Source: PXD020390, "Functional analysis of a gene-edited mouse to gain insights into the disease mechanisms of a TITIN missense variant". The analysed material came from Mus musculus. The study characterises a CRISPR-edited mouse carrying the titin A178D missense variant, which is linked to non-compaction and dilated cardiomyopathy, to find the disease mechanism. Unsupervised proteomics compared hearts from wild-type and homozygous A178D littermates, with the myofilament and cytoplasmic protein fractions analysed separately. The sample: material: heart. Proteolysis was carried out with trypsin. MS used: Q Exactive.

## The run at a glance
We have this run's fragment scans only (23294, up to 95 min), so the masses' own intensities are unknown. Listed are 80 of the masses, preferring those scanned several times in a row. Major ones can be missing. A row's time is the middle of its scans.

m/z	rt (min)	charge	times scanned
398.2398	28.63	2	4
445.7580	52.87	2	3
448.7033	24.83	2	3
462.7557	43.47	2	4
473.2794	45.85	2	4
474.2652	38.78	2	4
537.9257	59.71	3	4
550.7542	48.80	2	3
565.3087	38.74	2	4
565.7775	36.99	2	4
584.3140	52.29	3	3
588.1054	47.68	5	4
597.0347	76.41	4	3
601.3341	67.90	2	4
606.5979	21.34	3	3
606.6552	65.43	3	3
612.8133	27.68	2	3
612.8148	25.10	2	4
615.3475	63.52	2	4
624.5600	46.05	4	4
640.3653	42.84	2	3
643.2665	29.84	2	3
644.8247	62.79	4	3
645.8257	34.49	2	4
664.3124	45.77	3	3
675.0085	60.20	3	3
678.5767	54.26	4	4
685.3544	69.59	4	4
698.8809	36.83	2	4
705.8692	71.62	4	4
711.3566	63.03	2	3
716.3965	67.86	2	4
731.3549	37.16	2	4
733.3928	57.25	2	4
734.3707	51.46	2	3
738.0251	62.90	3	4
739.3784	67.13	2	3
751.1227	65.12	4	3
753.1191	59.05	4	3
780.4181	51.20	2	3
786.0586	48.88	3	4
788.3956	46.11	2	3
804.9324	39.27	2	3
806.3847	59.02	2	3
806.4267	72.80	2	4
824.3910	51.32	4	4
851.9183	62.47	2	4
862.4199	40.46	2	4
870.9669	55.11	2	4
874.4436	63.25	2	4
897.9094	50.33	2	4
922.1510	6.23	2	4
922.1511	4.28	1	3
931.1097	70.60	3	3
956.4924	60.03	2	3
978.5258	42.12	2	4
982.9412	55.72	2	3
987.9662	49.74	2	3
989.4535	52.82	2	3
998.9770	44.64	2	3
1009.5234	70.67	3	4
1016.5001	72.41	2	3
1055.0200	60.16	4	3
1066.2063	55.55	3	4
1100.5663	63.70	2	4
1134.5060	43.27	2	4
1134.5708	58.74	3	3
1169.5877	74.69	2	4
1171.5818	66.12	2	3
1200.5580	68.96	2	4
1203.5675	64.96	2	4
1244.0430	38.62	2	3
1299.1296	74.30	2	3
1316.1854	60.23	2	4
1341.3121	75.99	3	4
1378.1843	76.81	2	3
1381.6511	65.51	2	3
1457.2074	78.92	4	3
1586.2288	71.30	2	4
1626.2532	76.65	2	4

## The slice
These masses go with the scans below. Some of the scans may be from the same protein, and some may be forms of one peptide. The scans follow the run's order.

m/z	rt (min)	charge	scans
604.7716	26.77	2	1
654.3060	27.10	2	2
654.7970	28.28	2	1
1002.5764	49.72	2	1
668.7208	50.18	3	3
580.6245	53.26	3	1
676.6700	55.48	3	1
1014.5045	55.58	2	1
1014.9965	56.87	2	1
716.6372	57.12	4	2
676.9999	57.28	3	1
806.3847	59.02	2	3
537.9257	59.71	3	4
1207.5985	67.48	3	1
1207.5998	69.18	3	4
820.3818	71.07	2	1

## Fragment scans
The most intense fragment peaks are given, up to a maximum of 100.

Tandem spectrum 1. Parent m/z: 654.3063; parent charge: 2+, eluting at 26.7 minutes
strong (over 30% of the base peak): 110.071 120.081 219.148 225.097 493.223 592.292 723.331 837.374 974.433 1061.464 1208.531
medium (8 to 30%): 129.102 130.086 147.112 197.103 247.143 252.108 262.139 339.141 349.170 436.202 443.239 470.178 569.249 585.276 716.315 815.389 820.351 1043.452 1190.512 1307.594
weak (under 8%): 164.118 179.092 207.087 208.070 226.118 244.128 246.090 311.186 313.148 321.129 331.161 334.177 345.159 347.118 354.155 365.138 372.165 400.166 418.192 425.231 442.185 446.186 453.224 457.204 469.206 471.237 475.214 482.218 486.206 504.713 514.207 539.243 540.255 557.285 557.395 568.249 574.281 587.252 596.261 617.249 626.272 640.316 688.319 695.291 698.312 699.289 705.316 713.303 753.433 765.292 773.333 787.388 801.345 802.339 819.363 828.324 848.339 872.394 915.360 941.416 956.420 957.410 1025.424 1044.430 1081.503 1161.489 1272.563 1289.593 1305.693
Ions assigned: immonium H 110.071; immonium F 120.081; y1-H2O+ 129.102; y1-NH3+ 130.086; y1+ 147.112; internal SH-CO 197.103; internal SH-H2O 207.087; a2+ 219.148; internal SH 225.097; y2-H2O+ 244.128; internal NM 246.090; b2+ 247.143; internal HN 252.108; y2+ 262.139; internal SHN-H2O 321.129; y3-H2O+ 331.161; b3+ 334.177; internal SHN 339.141; internal NMV 345.159; internal GSSD 347.118; y3+ 349.170; internal FSH-H2O 354.155; internal FSH 372.165; y4-H2O+ 418.192; y4+ 436.202; a4+ 443.239; b4-H2O+ 453.224; internal SHNM 470.178; b4+ 471.237; y5-H2O+ 475.214; internal HNMV 482.218; internal FSHN 486.206; y5+ 493.223; b5-NH3+ 568.249; y6-H2O+ 574.281; b5+ 585.276; y6+ 592.292; y11-NH3++ 596.261; a6+ 688.319; b6-H2O+ 698.312; b6-NH3+ 699.289; y7-H2O+ 705.316; b6+ 716.315; y7+ 723.331; a7+ 787.388; b7+ 815.389; y8-H2O+ 819.363; y8-NH3+ 820.351; y8+ 837.374; y9-H2O+ 956.420; y9-NH3+ 957.410; y9+ 974.433; y10-H2O+ 1043.452; y10-NH3+ 1044.430; y10+ 1061.464; b11+ 1161.489; y11-H2O+ 1190.512; y11+ 1208.531; prec+ 1307.594
First choice: VFSHNMVGSSDK
Assignment confidence: confident
Lower-ranked matches: none
Source protein: Myosin-binding protein C, cardiac-type (Mybpc3, O70468)

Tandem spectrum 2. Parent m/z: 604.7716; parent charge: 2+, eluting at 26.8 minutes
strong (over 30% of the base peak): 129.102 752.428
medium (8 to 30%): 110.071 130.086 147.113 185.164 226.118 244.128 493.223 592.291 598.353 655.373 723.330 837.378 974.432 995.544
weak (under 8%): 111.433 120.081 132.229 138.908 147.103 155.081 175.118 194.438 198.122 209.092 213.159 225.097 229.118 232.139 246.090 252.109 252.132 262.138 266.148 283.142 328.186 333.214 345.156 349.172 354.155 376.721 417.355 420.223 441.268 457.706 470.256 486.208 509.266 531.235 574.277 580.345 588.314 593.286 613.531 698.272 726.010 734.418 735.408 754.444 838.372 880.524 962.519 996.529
Relative to scan 1, this peptide measures about 99.07 Da lighter. Recurring here: that scan's y1+, y2+, y3+, y5+, y6+, y7+, y8+ and y9+. Shifted by that mass: that scan's b5+ to 486.208 (b4+ here).
Ions assigned: immonium H 110.071; immonium F 120.081; y1-H2O+ 129.102; y1-NH3+ 130.086; y1+ 147.113; y2-H2O+ 244.128; y2+ 262.138; internal NMV 345.156; y3+ 349.172; b3-H2O+ 354.155; b4+ 486.208; y5+ 493.223; y10++ 531.235; y6-H2O+ 574.277; y6+ 592.291; y7+ 723.330; y8+ 837.378; y9+ 974.432
First choice: FSHNMVGSSDK
Assignment confidence: confident
Lower-ranked matches: none
Source protein: Myosin-binding protein C, cardiac-type (Mybpc3, O70468)

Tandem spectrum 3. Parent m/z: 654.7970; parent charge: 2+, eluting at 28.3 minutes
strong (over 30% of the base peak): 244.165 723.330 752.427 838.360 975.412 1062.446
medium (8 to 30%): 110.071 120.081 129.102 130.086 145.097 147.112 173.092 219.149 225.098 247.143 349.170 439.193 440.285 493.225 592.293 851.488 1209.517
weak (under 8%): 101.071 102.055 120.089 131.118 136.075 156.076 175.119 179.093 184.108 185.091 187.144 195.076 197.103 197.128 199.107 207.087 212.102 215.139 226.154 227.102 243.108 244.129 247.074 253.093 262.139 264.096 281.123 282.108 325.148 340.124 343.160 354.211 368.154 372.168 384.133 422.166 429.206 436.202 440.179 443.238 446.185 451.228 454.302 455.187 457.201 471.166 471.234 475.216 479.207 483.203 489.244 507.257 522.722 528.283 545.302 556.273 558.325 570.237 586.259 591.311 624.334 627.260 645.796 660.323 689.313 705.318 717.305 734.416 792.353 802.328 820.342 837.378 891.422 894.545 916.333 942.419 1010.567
Against scan 1, this peptide measures about 0.98 Da heavier. Shared peaks include scan 1's b4+, y1+, y2+, y3+, y4+, y5+, y6+ and y7+. Moved by the same mass: scan 1's b5+ to 586.259, b6+ to 717.305, y8+ to 838.360, y9+ to 975.412, y10+ to 1062.446.
Ions assigned: immonium H 110.071; immonium F 120.081; y1-H2O+ 129.102; y1-NH3+ 130.086; y1+ 147.112; internal SH-CO 197.103; internal SH-H2O 207.087; a2+ 219.149; internal SH 225.098; y2-H2O+ 244.129; internal N(+0.98)M 247.074; b2+ 247.143; internal HN(+0.98) 253.093; y2+ 262.139; internal SHN(+0.98) 340.124; y3+ 349.170; internal FSH 372.168; internal HN(+0.98)M 384.133; y4+ 436.202; a4+ 443.238; internal SHN(+0.98)M 471.166; b4+ 471.234; y5-H2O+ 475.216; y9-H2O++ 479.207; internal HN(+0.98)MV 483.203; y5+ 493.225; y10-H2O++ 522.722; b5+ 586.259; y6+ 592.293; prec-H2O++ 645.796; y7-H2O+ 705.318; b6+ 717.305; y7+ 723.330; y8-H2O+ 820.342; y8+ 838.360; b9-H2O+ 942.419; y9+ 975.412; y10+ 1062.446; y11+ 1209.517
First choice: VFSHN(+0.98)MVGSSDK
Assignment confidence: confident
Lower-ranked matches: none
Source protein: Myosin-binding protein C, cardiac-type (Mybpc3, O70468)

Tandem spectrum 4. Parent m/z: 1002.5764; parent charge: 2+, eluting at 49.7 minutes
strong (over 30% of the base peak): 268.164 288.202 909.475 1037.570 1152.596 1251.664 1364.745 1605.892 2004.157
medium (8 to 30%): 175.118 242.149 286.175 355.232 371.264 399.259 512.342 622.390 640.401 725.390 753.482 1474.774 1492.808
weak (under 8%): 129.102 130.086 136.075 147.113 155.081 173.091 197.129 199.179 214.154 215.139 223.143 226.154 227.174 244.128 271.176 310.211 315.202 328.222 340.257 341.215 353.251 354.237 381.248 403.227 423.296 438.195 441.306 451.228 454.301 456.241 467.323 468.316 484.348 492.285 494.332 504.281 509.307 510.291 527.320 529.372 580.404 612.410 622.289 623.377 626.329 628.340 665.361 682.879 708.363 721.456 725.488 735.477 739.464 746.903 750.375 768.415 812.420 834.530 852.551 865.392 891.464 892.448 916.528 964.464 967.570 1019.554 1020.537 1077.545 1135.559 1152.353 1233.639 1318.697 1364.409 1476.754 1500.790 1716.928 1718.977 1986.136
Ions assigned: b2-H2O+ 155.081; b2+ 173.091; y1+ 175.118; internal TL-H2O 197.129; internal LI-CO 199.179; internal LQ-CO 214.154; internal TL 215.139; internal KP 226.154; internal LI 227.174; internal LQ 242.149; internal DK 244.128; b3-H2O+ 268.164; y2-NH3+ 271.176; b3+ 286.175; y2+ 288.202; internal TLI-H2O 310.211; internal TLI 328.222; internal LIL 340.257; internal QIV 341.215; internal ILQ 355.232; a4+ 371.264; b4-H2O+ 381.248; b4+ 399.259; y3+ 403.227; internal PPQD 438.195; internal TLIL 441.306; internal LQIV 454.301; internal QIVD 456.241; internal LILQ 468.316; a5+ 484.348; b5-H2O+ 494.332; b5+ 512.342; a6+ 612.410; b6-H2O+ 622.390; b6-NH3+ 623.377; y11++ 626.329; y5+ 628.340; b6+ 640.401; y12++ 682.879; y6-NH3+ 708.363; y6+ 725.390; a7+ 725.488; b7-H2O+ 735.477; y13++ 746.903; b7+ 753.482; y7+ 812.420; b8+ 852.551; y8-H2O+ 891.464; y8-NH3+ 892.448; y8+ 909.475; y16++ 916.528; b9+ 967.570; y9-H2O+ 1019.554; y9-NH3+ 1020.537; y9+ 1037.570; y10-NH3+ 1135.559; y10+ 1152.596; y11+ 1251.664; y12+ 1364.745; y13+ 1492.808; y14+ 1605.892; y15+ 1718.977
First choice: ATLILQIVDKPSPPQDIR
Assignment confidence: confident
Lower-ranked matches: none
Source protein: Myosin-binding protein C, cardiac-type (Mybpc3, O70468)

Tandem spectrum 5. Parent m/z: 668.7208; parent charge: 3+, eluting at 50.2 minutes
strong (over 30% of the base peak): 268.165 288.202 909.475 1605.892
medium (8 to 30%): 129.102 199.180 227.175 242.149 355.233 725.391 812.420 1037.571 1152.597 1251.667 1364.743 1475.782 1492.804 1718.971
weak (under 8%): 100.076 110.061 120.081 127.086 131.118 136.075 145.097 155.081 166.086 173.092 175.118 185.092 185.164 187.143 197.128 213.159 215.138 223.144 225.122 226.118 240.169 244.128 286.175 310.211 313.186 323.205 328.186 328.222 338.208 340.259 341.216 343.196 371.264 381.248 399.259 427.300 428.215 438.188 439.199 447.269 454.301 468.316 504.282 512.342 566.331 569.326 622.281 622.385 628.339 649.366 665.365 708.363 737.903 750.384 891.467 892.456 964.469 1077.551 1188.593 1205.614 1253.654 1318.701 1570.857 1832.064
Same neutral mass as scan 4, in a different charge state and at about the same time. Shared peaks include that scan's y8+, y9+, y10+, y11+, y12+, y13+, y14+ and y15+.
Ions assigned: a2+ 145.097; b2-H2O+ 155.081; b2+ 173.092; y1+ 175.118; internal PS 185.092; internal IV-CO 185.164; internal TL-CO 187.143; internal TL-H2O 197.128; internal LI-CO 199.180; internal IV 213.159; internal TL 215.138; internal PQ 226.118; internal LI 227.175; internal LQ 242.149; internal DK 244.128; b3-H2O+ 268.165; b3+ 286.175; y2+ 288.202; internal TLI-H2O 310.211; internal KPS 313.186; internal IVD 328.186; internal TLI 328.222; internal LIL 340.259; internal QIV 341.216; internal VDK 343.196; internal ILQ 355.233; a4+ 371.264; b4-H2O+ 381.248; b4+ 399.259; internal DKPS 428.215; internal LQIV 454.301; internal LILQ 468.316; b5+ 512.342; internal PSPPQD 622.281; b6-H2O+ 622.385; y5+ 628.339; y6-NH3+ 708.363; y6+ 725.391; y13-H2O++ 737.903; y7+ 812.420; y8-H2O+ 891.467; y8-NH3+ 892.456; y8+ 909.475; y9+ 1037.571; y10+ 1152.597; y11+ 1251.667; y12+ 1364.743; y13-NH3+ 1475.782; y13+ 1492.804; y14+ 1605.892; y15+ 1718.971; y16+ 1832.064
First choice: ATLILQIVDKPSPPQDIR
Assignment confidence: confident
Lower-ranked matches: none
Source protein: Myosin-binding protein C, cardiac-type (Mybpc3, O70468)

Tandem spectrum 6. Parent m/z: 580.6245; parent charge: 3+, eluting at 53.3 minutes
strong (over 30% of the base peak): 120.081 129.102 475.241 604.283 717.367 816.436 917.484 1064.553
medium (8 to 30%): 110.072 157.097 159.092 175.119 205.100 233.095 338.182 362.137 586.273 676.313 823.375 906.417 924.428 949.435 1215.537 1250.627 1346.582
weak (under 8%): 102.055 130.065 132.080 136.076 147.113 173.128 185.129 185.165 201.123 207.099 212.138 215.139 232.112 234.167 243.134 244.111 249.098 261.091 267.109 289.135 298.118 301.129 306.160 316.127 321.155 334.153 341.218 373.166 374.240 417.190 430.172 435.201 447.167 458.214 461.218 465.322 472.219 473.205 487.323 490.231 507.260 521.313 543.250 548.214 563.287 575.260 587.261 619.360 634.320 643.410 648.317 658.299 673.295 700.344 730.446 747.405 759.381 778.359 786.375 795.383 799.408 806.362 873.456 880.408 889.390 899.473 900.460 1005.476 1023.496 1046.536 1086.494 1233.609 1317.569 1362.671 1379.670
Ions assigned: immonium E 102.055; immonium H 110.072; immonium F 120.081; immonium Y 136.076; immonium W 159.092; internal TV-CO 173.128; y1+ 175.119; internal TV 201.123; internal TM-CO 205.100; b2-H2O+ 212.138; internal LE-CO 215.139; internal TM 233.095; internal LE 243.134; internal EH-H2O 249.098; internal ME 261.091; internal EH 267.109; internal EW-H2O 298.118; internal HY 301.129; internal WF-CO 306.160; internal EW 316.127; y2-NH3+ 321.155; internal WF 334.153; y2+ 338.182; internal TME 362.137; internal WFT-H2O 417.190; internal EHY 430.172; internal WFT 435.201; internal MEW 447.167; y3-NH3+ 458.214; b4-H2O+ 472.219; b4-NH3+ 473.205; y3+ 475.241; b4+ 490.231; internal TMEW 548.214; y4-H2O+ 586.273; y4-NH3+ 587.261; y4+ 604.283; a5+ 648.317; b5-H2O+ 658.299; b5+ 676.313; y5-NH3+ 700.344; y5+ 717.367; a6+ 795.383; y6-NH3+ 799.408; y6+ 816.436; b6+ 823.375; y7-H2O+ 899.473; y7-NH3+ 900.460; b7-H2O+ 906.417; y7+ 917.484; b7+ 924.428; b8-H2O+ 1005.476; b8+ 1023.496; y8-H2O+ 1046.536; y8+ 1064.553; y9-NH3+ 1233.609; y9+ 1250.627; y10+ 1379.670
First choice: KTMEWFTVLEHYR
Assignment confidence: confident
Lower-ranked matches: none
Source protein: Myosin-binding protein C, cardiac-type (Mybpc3, O70468)
Apparently also in the isolation window: TREGNDLYHEMIESGVINLK (4+), giving y1+ 147.113; y3+ 374.240; y4+ 487.323; y6+ 643.410; b6+ 673.295; y7+ 730.446; b7+ 786.375; b8+ 949.435; b9+ 1086.494; b10+ 1215.537; b11+ 1346.582

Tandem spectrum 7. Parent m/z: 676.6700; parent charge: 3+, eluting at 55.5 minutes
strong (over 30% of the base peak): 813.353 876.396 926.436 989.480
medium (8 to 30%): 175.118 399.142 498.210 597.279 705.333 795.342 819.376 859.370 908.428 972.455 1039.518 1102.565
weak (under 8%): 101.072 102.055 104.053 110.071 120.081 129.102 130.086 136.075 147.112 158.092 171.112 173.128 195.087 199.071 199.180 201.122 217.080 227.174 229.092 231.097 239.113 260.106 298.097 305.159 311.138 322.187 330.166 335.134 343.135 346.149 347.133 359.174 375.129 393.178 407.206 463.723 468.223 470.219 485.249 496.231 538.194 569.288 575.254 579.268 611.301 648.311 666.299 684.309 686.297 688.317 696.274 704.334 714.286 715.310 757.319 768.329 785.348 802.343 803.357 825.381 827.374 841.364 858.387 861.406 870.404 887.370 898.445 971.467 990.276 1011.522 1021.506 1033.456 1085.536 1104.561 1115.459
Ions assigned: immonium E 102.055; immonium H 110.071; immonium F 120.081; immonium Y 136.075; y1-NH3+ 158.092; internal IG 171.112; y1+ 175.118; internal SE-H2O 199.071; internal LI-CO 199.180; internal SE 217.080; internal LI 227.174; internal GNG 229.092; b2+ 239.113; internal C(+57.02)V 260.106; internal HC(+57.02) 298.097; y2-NH3+ 305.159; internal YF 311.138; y2+ 322.187; internal SEL 330.166; internal NGY 335.134; internal C(+57.02)VV 359.174; b3+ 399.142; b8++ 463.723; y3-NH3+ 468.223; a4+ 470.219; y3+ 485.249; internal HC(+57.02)VV 496.231; b4+ 498.210; a5+ 569.288; b5-H2O+ 579.268; b5+ 597.279; y4+ 648.311; b6-H2O+ 666.299; b6+ 684.309; y5+ 705.333; b7-H2O+ 795.342; y6-NH3+ 802.343; b7+ 813.353; y6+ 819.376; y7-NH3+ 859.370; y7+ 876.396; a8+ 898.445; b8-H2O+ 908.428; b8+ 926.436; y8-NH3+ 972.455; y8+ 989.480; a9+ 1011.522; b9-H2O+ 1021.506; b9+ 1039.518; y9-NH3+ 1085.536; y9+ 1102.565
First choice: THC(+57.02)VVSELIIGNGYYFR
Assignment confidence: confident
Lower-ranked matches: none
Source protein: Myosin-binding protein C, cardiac-type (Mybpc3, O70468)
Apparently also in the isolation window: SGHFEQAIKEGEDMIAEEHFGSEK (4+), giving y1+ 147.112; y6+ 704.334; b7+ 757.319; b8+ 870.404; y9+ 1033.456

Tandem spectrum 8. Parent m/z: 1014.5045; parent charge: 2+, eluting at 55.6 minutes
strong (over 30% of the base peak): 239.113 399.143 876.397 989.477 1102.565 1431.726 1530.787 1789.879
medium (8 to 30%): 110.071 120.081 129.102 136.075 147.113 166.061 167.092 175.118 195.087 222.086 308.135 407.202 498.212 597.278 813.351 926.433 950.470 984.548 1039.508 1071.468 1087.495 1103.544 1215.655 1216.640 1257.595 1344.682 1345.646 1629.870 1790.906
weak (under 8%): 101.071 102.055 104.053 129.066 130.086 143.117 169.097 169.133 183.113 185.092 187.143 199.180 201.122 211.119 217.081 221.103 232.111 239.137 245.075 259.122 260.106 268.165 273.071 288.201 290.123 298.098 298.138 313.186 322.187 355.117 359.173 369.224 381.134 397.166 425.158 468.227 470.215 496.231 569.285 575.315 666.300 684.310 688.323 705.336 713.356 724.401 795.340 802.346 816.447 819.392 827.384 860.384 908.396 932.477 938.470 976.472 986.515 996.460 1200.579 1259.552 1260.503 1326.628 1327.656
Same neutral mass as scan 7, in a different charge state and at about the same time. Recurring here: that scan's b8+, b9+, y1+, y2+, y5+, y7+, y8+ and y9+.
Ions assigned: immonium E 102.055; immonium H 110.071; immonium F 120.081; immonium Y 136.075; y1+ 175.118; a2+ 211.119; internal SE 217.081; b2-H2O+ 221.103; internal C(+57.02)V-CO 232.111; b2+ 239.113; internal C(+57.02)V 260.106; internal HC(+57.02) 298.098; y2+ 322.187; internal C(+57.02)VV 359.173; b3-H2O+ 381.134; internal HC(+57.02)V 397.166; b3+ 399.143; y3-NH3+ 468.227; a4+ 470.215; internal HC(+57.02)VV 496.231; b4+ 498.212; a5+ 569.285; b5+ 597.278; b6-H2O+ 666.300; b6+ 684.310; y5+ 705.336; b7-H2O+ 795.340; y6-NH3+ 802.346; b7+ 813.351; y7+ 876.397; b8+ 926.433; y8+ 989.477; b9+ 1039.508; y9+ 1102.565; y10+ 1215.655; y11-NH3+ 1327.656; y11+ 1344.682; y12+ 1431.726; y13+ 1530.787; y14+ 1629.870; y15+ 1789.879
First choice: THC(+57.02)VVSELIIGNGYYFR
Assignment confidence: confident
Lower-ranked matches: none
Source protein: Myosin-binding protein C, cardiac-type (Mybpc3, O70468)

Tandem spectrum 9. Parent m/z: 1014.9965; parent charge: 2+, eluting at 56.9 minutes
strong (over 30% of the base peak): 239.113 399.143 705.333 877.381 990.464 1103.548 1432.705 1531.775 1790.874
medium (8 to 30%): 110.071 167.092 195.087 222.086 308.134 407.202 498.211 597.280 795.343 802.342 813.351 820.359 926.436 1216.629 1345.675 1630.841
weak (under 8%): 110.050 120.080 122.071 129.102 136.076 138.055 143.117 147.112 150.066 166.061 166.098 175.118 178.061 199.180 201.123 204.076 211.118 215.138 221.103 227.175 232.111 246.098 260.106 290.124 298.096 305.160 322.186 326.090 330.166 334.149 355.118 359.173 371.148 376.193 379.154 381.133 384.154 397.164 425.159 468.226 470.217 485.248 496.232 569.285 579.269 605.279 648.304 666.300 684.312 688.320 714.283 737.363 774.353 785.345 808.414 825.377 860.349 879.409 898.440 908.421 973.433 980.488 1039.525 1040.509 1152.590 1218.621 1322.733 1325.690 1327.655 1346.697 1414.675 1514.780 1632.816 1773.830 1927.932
Compared with scan 8, this peptide measures about 0.98 Da heavier. The peaks in common include scan 8's b5+, b6+, b7+, b8+, b9+, y1+, y2+ and y5+. Shifted by that mass: scan 8's y7+ to 877.381, y8+ to 990.464, y9+ to 1103.548, y10+ to 1216.629, y11+ to 1345.675.
Ions assigned: immonium H 110.071; immonium F 120.080; immonium Y 136.076; y1+ 175.118; internal LI-CO 199.180; a2+ 211.118; b2-H2O+ 221.103; internal LI 227.175; internal C(+57.02)V-CO 232.111; b2+ 239.113; internal C(+57.02)V 260.106; internal HC(+57.02) 298.096; y2-NH3+ 305.160; y2+ 322.186; internal SEL 330.166; internal C(+57.02)VV 359.173; a3+ 371.148; b3-H2O+ 381.133; internal GYY 384.154; internal HC(+57.02)V 397.164; b3+ 399.143; y3-NH3+ 468.226; a4+ 470.217; y3+ 485.248; internal HC(+57.02)VV 496.232; b4+ 498.211; a5+ 569.285; b5-H2O+ 579.269; b5+ 597.280; b6-H2O+ 666.300; b6+ 684.312; y5+ 705.333; b7-H2O+ 795.343; b7+ 813.351; y6+ 820.359; y7-NH3+ 860.349; y7+ 877.381; a8+ 898.440; b8-H2O+ 908.421; b8+ 926.436; y8-NH3+ 973.433; y8+ 990.464; b9+ 1039.525; y9+ 1103.548; y10+ 1216.629; y11-H2O+ 1327.655; y11+ 1345.675; y12+ 1432.705; y13+ 1531.775; y14+ 1630.841; y15-NH3+ 1773.830; y15+ 1790.874; y16+ 1927.932
First choice: THC(+57.02)VVSELIIGN(+0.98)GYYFR
Assignment confidence: confident
Lower-ranked matches: none
Source protein: Myosin-binding protein C, cardiac-type (Mybpc3, O70468)

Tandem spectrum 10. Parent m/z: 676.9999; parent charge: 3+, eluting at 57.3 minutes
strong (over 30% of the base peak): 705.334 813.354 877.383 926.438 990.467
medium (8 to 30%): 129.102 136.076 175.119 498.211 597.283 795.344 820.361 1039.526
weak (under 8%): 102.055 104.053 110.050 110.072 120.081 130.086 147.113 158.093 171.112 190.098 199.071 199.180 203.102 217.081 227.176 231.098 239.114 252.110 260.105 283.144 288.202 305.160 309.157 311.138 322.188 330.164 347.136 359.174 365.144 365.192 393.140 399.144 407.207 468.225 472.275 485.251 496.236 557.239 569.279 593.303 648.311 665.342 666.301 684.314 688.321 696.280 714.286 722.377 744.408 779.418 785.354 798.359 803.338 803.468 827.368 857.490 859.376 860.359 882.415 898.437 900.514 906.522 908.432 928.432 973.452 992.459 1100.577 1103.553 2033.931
Same neutral mass as scan 9, at another charge and at about the same time. Shared peaks include that scan's y1+, y2+, y3+, y5+, y6+, y7+, y8+ and y9+.
Ions assigned: immonium E 102.055; immonium H 110.072; immonium F 120.081; immonium Y 136.076; y1-NH3+ 158.093; internal IG 171.112; y1+ 175.119; internal SE-H2O 199.071; internal LI-CO 199.180; internal SE 217.081; internal LI 227.176; b2+ 239.114; internal C(+57.02)V 260.105; internal YF-CO 283.144; y2-NH3+ 305.160; internal YF 311.138; y2+ 322.188; internal SEL 330.164; internal C(+57.02)VV 359.174; internal GN(+0.98)GY 393.140; b3+ 399.144; y3-NH3+ 468.225; y3+ 485.251; internal HC(+57.02)VV 496.236; b4+ 498.211; b5+ 597.283; y4+ 648.311; b6-H2O+ 666.301; b6+ 684.314; y5+ 705.334; b7-H2O+ 795.344; y6-NH3+ 803.338; b7+ 813.354; y6+ 820.361; y7-NH3+ 860.359; y7+ 877.383; b8-H2O+ 908.432; b8+ 926.438; y8+ 990.467; b9+ 1039.526; y9+ 1103.553
First choice: THC(+57.02)VVSELIIGN(+0.98)GYYFR
Assignment confidence: confident
Lower-ranked matches: none
Source protein: Myosin-binding protein C, cardiac-type (Mybpc3, O70468)

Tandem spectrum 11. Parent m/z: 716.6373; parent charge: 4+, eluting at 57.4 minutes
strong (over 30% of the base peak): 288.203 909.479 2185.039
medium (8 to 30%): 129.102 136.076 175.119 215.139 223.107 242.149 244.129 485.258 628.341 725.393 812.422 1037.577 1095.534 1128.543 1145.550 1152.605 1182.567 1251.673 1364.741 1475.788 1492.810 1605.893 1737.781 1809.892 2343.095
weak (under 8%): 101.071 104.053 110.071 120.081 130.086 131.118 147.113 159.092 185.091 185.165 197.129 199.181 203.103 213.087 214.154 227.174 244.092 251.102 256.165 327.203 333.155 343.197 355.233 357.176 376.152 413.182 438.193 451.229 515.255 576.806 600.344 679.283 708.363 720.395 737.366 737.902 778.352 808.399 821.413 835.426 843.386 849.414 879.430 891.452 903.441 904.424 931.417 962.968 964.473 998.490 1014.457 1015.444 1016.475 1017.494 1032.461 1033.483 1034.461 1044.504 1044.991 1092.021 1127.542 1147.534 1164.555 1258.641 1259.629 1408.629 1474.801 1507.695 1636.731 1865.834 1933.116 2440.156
Compared with scan 5, the neutral mass is about 859.38 Da heavier. Recurring here: that scan's y7+, y8+, y9+, y10+, y11+, y12+, y13+ and y14+. Shifted by that mass: scan 5's b2+ to 1032.461 (b9+ here), b3+ to 1145.550 (b10+ here), b4+ to 1258.641 (b11+ here).
Ions assigned: immonium Q 101.071; immonium M 104.053; y1+ 175.119; internal PS 185.091; internal LI-CO 199.181; internal LQ-CO 214.154; a2+ 215.139; internal LI 227.174; internal LQ 242.149; internal EN 244.092; internal DK 244.129; y2+ 288.203; internal VDK 343.197; internal ILQ 355.233; b3+ 357.176; y10++ 576.806; y5+ 628.341; y6-NH3+ 708.363; y6+ 725.393; y13-H2O++ 737.902; y7+ 812.422; y8+ 909.479; b8+ 931.417; b9-H2O+ 1014.457; b9-NH3+ 1015.444; b9+ 1032.461; y9+ 1037.577; b10-H2O+ 1127.542; b10+ 1145.550; y10+ 1152.605; y11+ 1251.673; b11+ 1258.641; y12+ 1364.741; y13-H2O+ 1474.801; y13-NH3+ 1475.788; y13+ 1492.810; y14+ 1605.893; y17+ 1933.116
First choice: IENMEDKATLILQIVDKPSPPQDIR
Assignment confidence: confident
Lower-ranked matches: none
Source protein: Myosin-binding protein C, cardiac-type (Mybpc3, O70468)

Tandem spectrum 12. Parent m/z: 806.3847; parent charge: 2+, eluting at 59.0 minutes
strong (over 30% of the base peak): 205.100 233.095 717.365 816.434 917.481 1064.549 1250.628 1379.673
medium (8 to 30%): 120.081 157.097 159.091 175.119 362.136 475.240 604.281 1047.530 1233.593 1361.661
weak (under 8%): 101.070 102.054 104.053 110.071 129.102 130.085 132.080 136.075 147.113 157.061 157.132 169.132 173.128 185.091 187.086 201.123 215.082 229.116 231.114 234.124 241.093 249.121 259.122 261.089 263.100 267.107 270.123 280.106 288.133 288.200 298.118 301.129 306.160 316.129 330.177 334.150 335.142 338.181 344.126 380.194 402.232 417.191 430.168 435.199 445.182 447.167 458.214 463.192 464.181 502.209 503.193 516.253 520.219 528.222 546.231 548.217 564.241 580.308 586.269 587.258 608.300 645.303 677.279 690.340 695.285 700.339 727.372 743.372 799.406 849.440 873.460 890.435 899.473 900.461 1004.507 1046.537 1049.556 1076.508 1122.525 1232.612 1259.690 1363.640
Against scan 6, this peptide measures about 128.10 Da lighter. Recurring here: scan 6's y3+, y4+, y5+, y6+, y7+, y8+, y9+ and y10+. Shifted by that mass: scan 6's b4+ to 362.136 (b3+ here), b5+ to 548.217 (b4+ here), b6+ to 695.285 (b5+ here).
Ions assigned: immonium E 102.054; immonium M 104.053; immonium H 110.071; immonium F 120.081; immonium Y 136.075; immonium W 159.091; internal TV-CO 173.128; y1+ 175.119; internal TV 201.123; a2+ 205.100; b2-H2O+ 215.082; internal FT-H2O 231.114; b2+ 233.095; internal FT 249.121; internal ME 261.089; internal EH 267.107; internal EW-CO 288.133; internal EW-H2O 298.118; internal HY 301.129; internal EW 316.129; y2+ 338.181; b3-H2O+ 344.126; b3+ 362.136; internal LEH 380.194; internal WFT-H2O 417.191; internal EHY 430.168; internal WFT 435.199; internal MEW 447.167; y3-NH3+ 458.214; y3+ 475.240; a4+ 520.219; b4+ 548.217; internal EWFT 564.241; y4-H2O+ 586.269; y4-NH3+ 587.258; y4+ 604.281; b5-H2O+ 677.279; y10++ 690.340; b5+ 695.285; y5-NH3+ 700.339; y5+ 717.365; y6-NH3+ 799.406; y6+ 816.434; y7-H2O+ 899.473; y7-NH3+ 900.461; y7+ 917.481; y8-H2O+ 1046.537; y8-NH3+ 1047.530; y8+ 1064.549; y9-H2O+ 1232.612; y9-NH3+ 1233.593; y9+ 1250.628; y10-H2O+ 1361.661; y10+ 1379.673
First choice: TMEWFTVLEHYR
Assignment confidence: confident
Lower-ranked matches: none
Source protein: Myosin-binding protein C, cardiac-type (Mybpc3, O70468)

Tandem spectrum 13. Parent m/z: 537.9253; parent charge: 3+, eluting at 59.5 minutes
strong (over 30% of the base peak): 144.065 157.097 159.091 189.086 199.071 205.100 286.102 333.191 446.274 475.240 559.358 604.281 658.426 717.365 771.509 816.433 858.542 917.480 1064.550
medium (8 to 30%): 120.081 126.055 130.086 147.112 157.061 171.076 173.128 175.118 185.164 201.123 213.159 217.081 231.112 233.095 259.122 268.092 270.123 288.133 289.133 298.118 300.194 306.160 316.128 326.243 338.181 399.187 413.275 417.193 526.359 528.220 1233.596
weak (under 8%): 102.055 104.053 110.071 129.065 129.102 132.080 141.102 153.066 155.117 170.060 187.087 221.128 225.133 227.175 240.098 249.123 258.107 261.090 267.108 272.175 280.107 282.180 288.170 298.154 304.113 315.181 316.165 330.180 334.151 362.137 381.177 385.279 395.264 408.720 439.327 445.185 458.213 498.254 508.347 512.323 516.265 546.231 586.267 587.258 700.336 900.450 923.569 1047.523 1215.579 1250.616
The same neutral mass as scan 12, in a different charge state and at about the same time. Shared peaks include scan 12's y2+, y3+, y4+, y5+, y6+, y7+, y8+ and y9+.
Ions assigned: immonium E 102.055; immonium M 104.053; immonium H 110.071; immonium F 120.081; immonium W 159.091; y1+ 175.118; a2+ 205.100; b2+ 233.095; y2+ 338.181; b3+ 362.137; y6++ 408.720; y3-NH3+ 458.213; y3+ 475.240; y4-H2O+ 586.267; y4-NH3+ 587.258; y4+ 604.281; y5-NH3+ 700.336; y5+ 717.365; y6+ 816.433; y7-NH3+ 900.450; y7+ 917.480; y8-NH3+ 1047.523; y8+ 1064.550; y9-NH3+ 1233.596; y9+ 1250.616
First choice: TMEWFTVLEHYR
Assignment confidence: confident
Lower-ranked matches: none
Source protein: Myosin-binding protein C, cardiac-type (Mybpc3, O70468)
Apparently also in the isolation window: DTSLVILWK (2+), giving y1+ 147.112; b2+ 217.081; b3+ 304.113; y2+ 333.191; y3+ 446.274; b5+ 516.265; y4+ 559.358; y5+ 658.426; y6+ 771.509; y7+ 858.542

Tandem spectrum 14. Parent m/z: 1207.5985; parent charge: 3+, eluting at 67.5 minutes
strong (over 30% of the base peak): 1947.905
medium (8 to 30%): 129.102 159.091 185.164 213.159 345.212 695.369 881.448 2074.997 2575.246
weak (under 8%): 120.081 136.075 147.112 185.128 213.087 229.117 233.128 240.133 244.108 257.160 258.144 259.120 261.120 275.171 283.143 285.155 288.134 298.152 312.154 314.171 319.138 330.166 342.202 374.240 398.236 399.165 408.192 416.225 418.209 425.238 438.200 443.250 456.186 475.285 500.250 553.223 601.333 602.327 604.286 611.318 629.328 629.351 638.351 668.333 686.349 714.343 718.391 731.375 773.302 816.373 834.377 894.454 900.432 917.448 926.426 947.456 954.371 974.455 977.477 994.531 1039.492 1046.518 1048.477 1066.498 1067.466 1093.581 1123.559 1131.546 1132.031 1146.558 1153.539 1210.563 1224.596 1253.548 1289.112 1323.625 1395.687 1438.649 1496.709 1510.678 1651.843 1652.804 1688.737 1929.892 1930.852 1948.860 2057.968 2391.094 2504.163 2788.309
Ions assigned: immonium F 120.081; y1-H2O+ 129.102; immonium Y 136.075; y1+ 147.112; immonium W 159.091; internal AL 185.128; a2+ 185.164; b2+ 213.159; internal VE 229.117; internal WG 244.108; y2-H2O+ 257.160; y2-NH3+ 258.144; y2+ 275.171; internal NVA 285.155; internal TW 288.134; internal VET-H2O 312.154; internal ALE 314.171; internal GFN 319.138; internal VET 330.166; b3+ 342.202; y3+ 374.240; internal NVAL 398.236; internal GFNV 418.209; b4-H2O+ 425.238; internal PPQD 438.200; b4+ 443.250; y4+ 475.285; internal ALEW 500.250; internal PPQDD 553.223; a5+ 601.333; b5-H2O+ 611.318; b5+ 629.328; y5+ 638.351; b6-H2O+ 668.333; b6+ 686.349; y6+ 695.369; y7+ 881.448; b8+ 947.456; y17++ 974.455; y8+ 994.531; b9+ 1046.518; y9+ 1123.559; y19++ 1131.546; y12+ 1395.687; y26++ 1496.709; y17-H2O+ 1929.892; y17-NH3+ 1930.852; y17+ 1947.905; y18-H2O+ 2057.968; y20+ 2391.094; y22+ 2575.246; y24+ 2788.309
First choice: IVETWGFNVALEWKPPQDDGNTEIWGYTVQK
Assignment confidence: confident
Lower-ranked matches: none
Source protein: Myosin-binding protein C, cardiac-type (Mybpc3, O70468)

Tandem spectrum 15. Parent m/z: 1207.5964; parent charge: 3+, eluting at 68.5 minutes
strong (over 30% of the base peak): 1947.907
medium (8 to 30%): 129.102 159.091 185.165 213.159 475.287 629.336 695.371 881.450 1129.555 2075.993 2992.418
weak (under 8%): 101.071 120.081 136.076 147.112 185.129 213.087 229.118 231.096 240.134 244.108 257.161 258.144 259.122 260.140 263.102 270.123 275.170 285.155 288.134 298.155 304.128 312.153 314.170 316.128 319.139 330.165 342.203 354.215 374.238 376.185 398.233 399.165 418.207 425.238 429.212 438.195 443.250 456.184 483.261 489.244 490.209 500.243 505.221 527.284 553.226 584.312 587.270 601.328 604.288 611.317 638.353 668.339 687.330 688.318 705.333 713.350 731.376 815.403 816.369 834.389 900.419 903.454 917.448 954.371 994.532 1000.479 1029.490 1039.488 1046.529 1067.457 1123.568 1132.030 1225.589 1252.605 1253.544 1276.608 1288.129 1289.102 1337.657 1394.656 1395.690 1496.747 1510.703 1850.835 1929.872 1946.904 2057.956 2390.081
Same precursor as scan 14. Recurring here: that scan's y4+, y5+, y6+, y7+, y8+, y9+, y12+ and y17+.
Ions assigned: immonium Q 101.071; immonium F 120.081; y1-H2O+ 129.102; immonium Y 136.076; y1+ 147.112; immonium W 159.091; internal AL 185.129; a2+ 185.165; internal ET-H2O 213.087; b2+ 213.159; internal VE 229.118; internal ET 231.096; internal WG 244.108; y2-H2O+ 257.161; y2-NH3+ 258.144; internal TW-CO 260.140; internal TW-H2O 270.123; y2+ 275.170; internal NVA 285.155; internal TW 288.134; internal VET-H2O 312.153; internal ALE 314.170; internal EW 316.128; internal GFN 319.139; internal VET 330.165; b3+ 342.203; y3+ 374.238; internal GFNV 418.207; b4-H2O+ 425.238; internal LEW 429.212; internal PPQD 438.195; b4+ 443.250; y4+ 475.287; internal WGFN 505.221; internal PPQDD 553.226; b5-H2O+ 611.317; b5+ 629.336; y5+ 638.353; b6-H2O+ 668.339; y6+ 695.371; b7-H2O+ 815.403; y7+ 881.450; y8+ 994.532; b9-NH3+ 1029.490; b9+ 1046.529; y9+ 1123.568; y21++ 1252.605; y22++ 1288.129; y23++ 1337.657; y12+ 1395.690; y13+ 1510.703; y16+ 1850.835; y17-H2O+ 1929.872; y17+ 1947.907; y18+ 2075.993; y26+ 2992.418
First choice: IVETWGFNVALEWKPPQDDGNTEIWGYTVQK
Assignment confidence: confident
Lower-ranked matches: none
Source protein: Myosin-binding protein C, cardiac-type (Mybpc3, O70468)

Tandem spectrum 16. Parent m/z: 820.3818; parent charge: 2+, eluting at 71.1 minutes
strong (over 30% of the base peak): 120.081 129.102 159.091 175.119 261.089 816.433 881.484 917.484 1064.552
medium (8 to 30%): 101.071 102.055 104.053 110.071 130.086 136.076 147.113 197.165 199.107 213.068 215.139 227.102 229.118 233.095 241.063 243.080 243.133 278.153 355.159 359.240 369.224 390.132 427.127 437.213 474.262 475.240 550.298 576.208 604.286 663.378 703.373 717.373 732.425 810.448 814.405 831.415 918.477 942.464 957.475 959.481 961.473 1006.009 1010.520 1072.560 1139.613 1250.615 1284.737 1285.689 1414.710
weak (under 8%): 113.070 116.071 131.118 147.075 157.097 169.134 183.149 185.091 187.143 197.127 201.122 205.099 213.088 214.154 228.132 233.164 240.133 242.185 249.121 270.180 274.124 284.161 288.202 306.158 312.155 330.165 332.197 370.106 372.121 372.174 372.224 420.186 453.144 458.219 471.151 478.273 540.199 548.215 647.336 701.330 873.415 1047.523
Compared with scan 12, the neutral mass is about 27.99 Da heavier. The peaks in common include that scan's y1+, y3+, y4+, y5+, y6+, y7+, y8+ and y9+. Shifted by that mass: that scan's b2+ to 261.089, b3+ to 390.132, b4+ to 576.208.
Ions assigned: a1+ 102.055; immonium M 104.053; immonium H 110.071; immonium F 120.081; immonium Y 136.076; immonium W 159.091; y1+ 175.119; internal TV 201.122; internal LE-CO 215.139; a2+ 233.095; b2-H2O+ 243.080; internal LE 243.133; internal FT 249.121; b2+ 261.089; b3-H2O+ 372.121; b3+ 390.132; y3-NH3+ 458.219; y3+ 475.240; a4+ 548.215; b4+ 576.208; y4+ 604.286; y5+ 717.373; y6+ 816.433; y7+ 917.484; y8-NH3+ 1047.523; y8+ 1064.552; y9+ 1250.615
First choice: (+27.99)-TMEWFTVLEHYR
Assignment confidence: probable
Lower-ranked matches: none
Source protein: Myosin-binding protein C, cardiac-type (Mybpc3, O70468)

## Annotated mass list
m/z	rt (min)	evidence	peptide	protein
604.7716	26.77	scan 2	FSHNMVGSSDK	Mybpc3
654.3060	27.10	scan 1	VFSHNMVGSSDK	Mybpc3
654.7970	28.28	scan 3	VFSHN(+0.98)MVGSSDK	Mybpc3
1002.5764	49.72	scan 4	ATLILQIVDKPSPPQDIR	Mybpc3
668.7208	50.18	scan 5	ATLILQIVDKPSPPQDIR	Mybpc3
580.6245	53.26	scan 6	KTMEWFTVLEHYR	Mybpc3
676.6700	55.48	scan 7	THC(+57.02)VVSELIIGNGYYFR	Mybpc3
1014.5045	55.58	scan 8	THC(+57.02)VVSELIIGNGYYFR	Mybpc3
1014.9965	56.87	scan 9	THC(+57.02)VVSELIIGN(+0.98)GYYFR	Mybpc3
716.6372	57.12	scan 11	IENMEDKATLILQIVDKPSPPQDIR	Mybpc3
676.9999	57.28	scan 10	THC(+57.02)VVSELIIGN(+0.98)GYYFR	Mybpc3
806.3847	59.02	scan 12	TMEWFTVLEHYR	Mybpc3
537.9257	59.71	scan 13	TMEWFTVLEHYR	Mybpc3
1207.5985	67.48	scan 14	IVETWGFNVALEWKPPQDDGNTEIWGYTVQK	Mybpc3
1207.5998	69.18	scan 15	IVETWGFNVALEWKPPQDDGNTEIWGYTVQK	Mybpc3
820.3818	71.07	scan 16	(+27.99)-TMEWFTVLEHYR	Mybpc3

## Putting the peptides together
- Scans 1, 2, 3, 4, 5, 6, 7, 8, 9, 10, 11, 12, 13, 14, 15 and 16: 8 peptides of Myosin-binding protein C, cardiac-type (Mybpc3, O70468). These scans cover residues 1045-1100, 1104-1116 and 1118-1146 of its 1270 residues.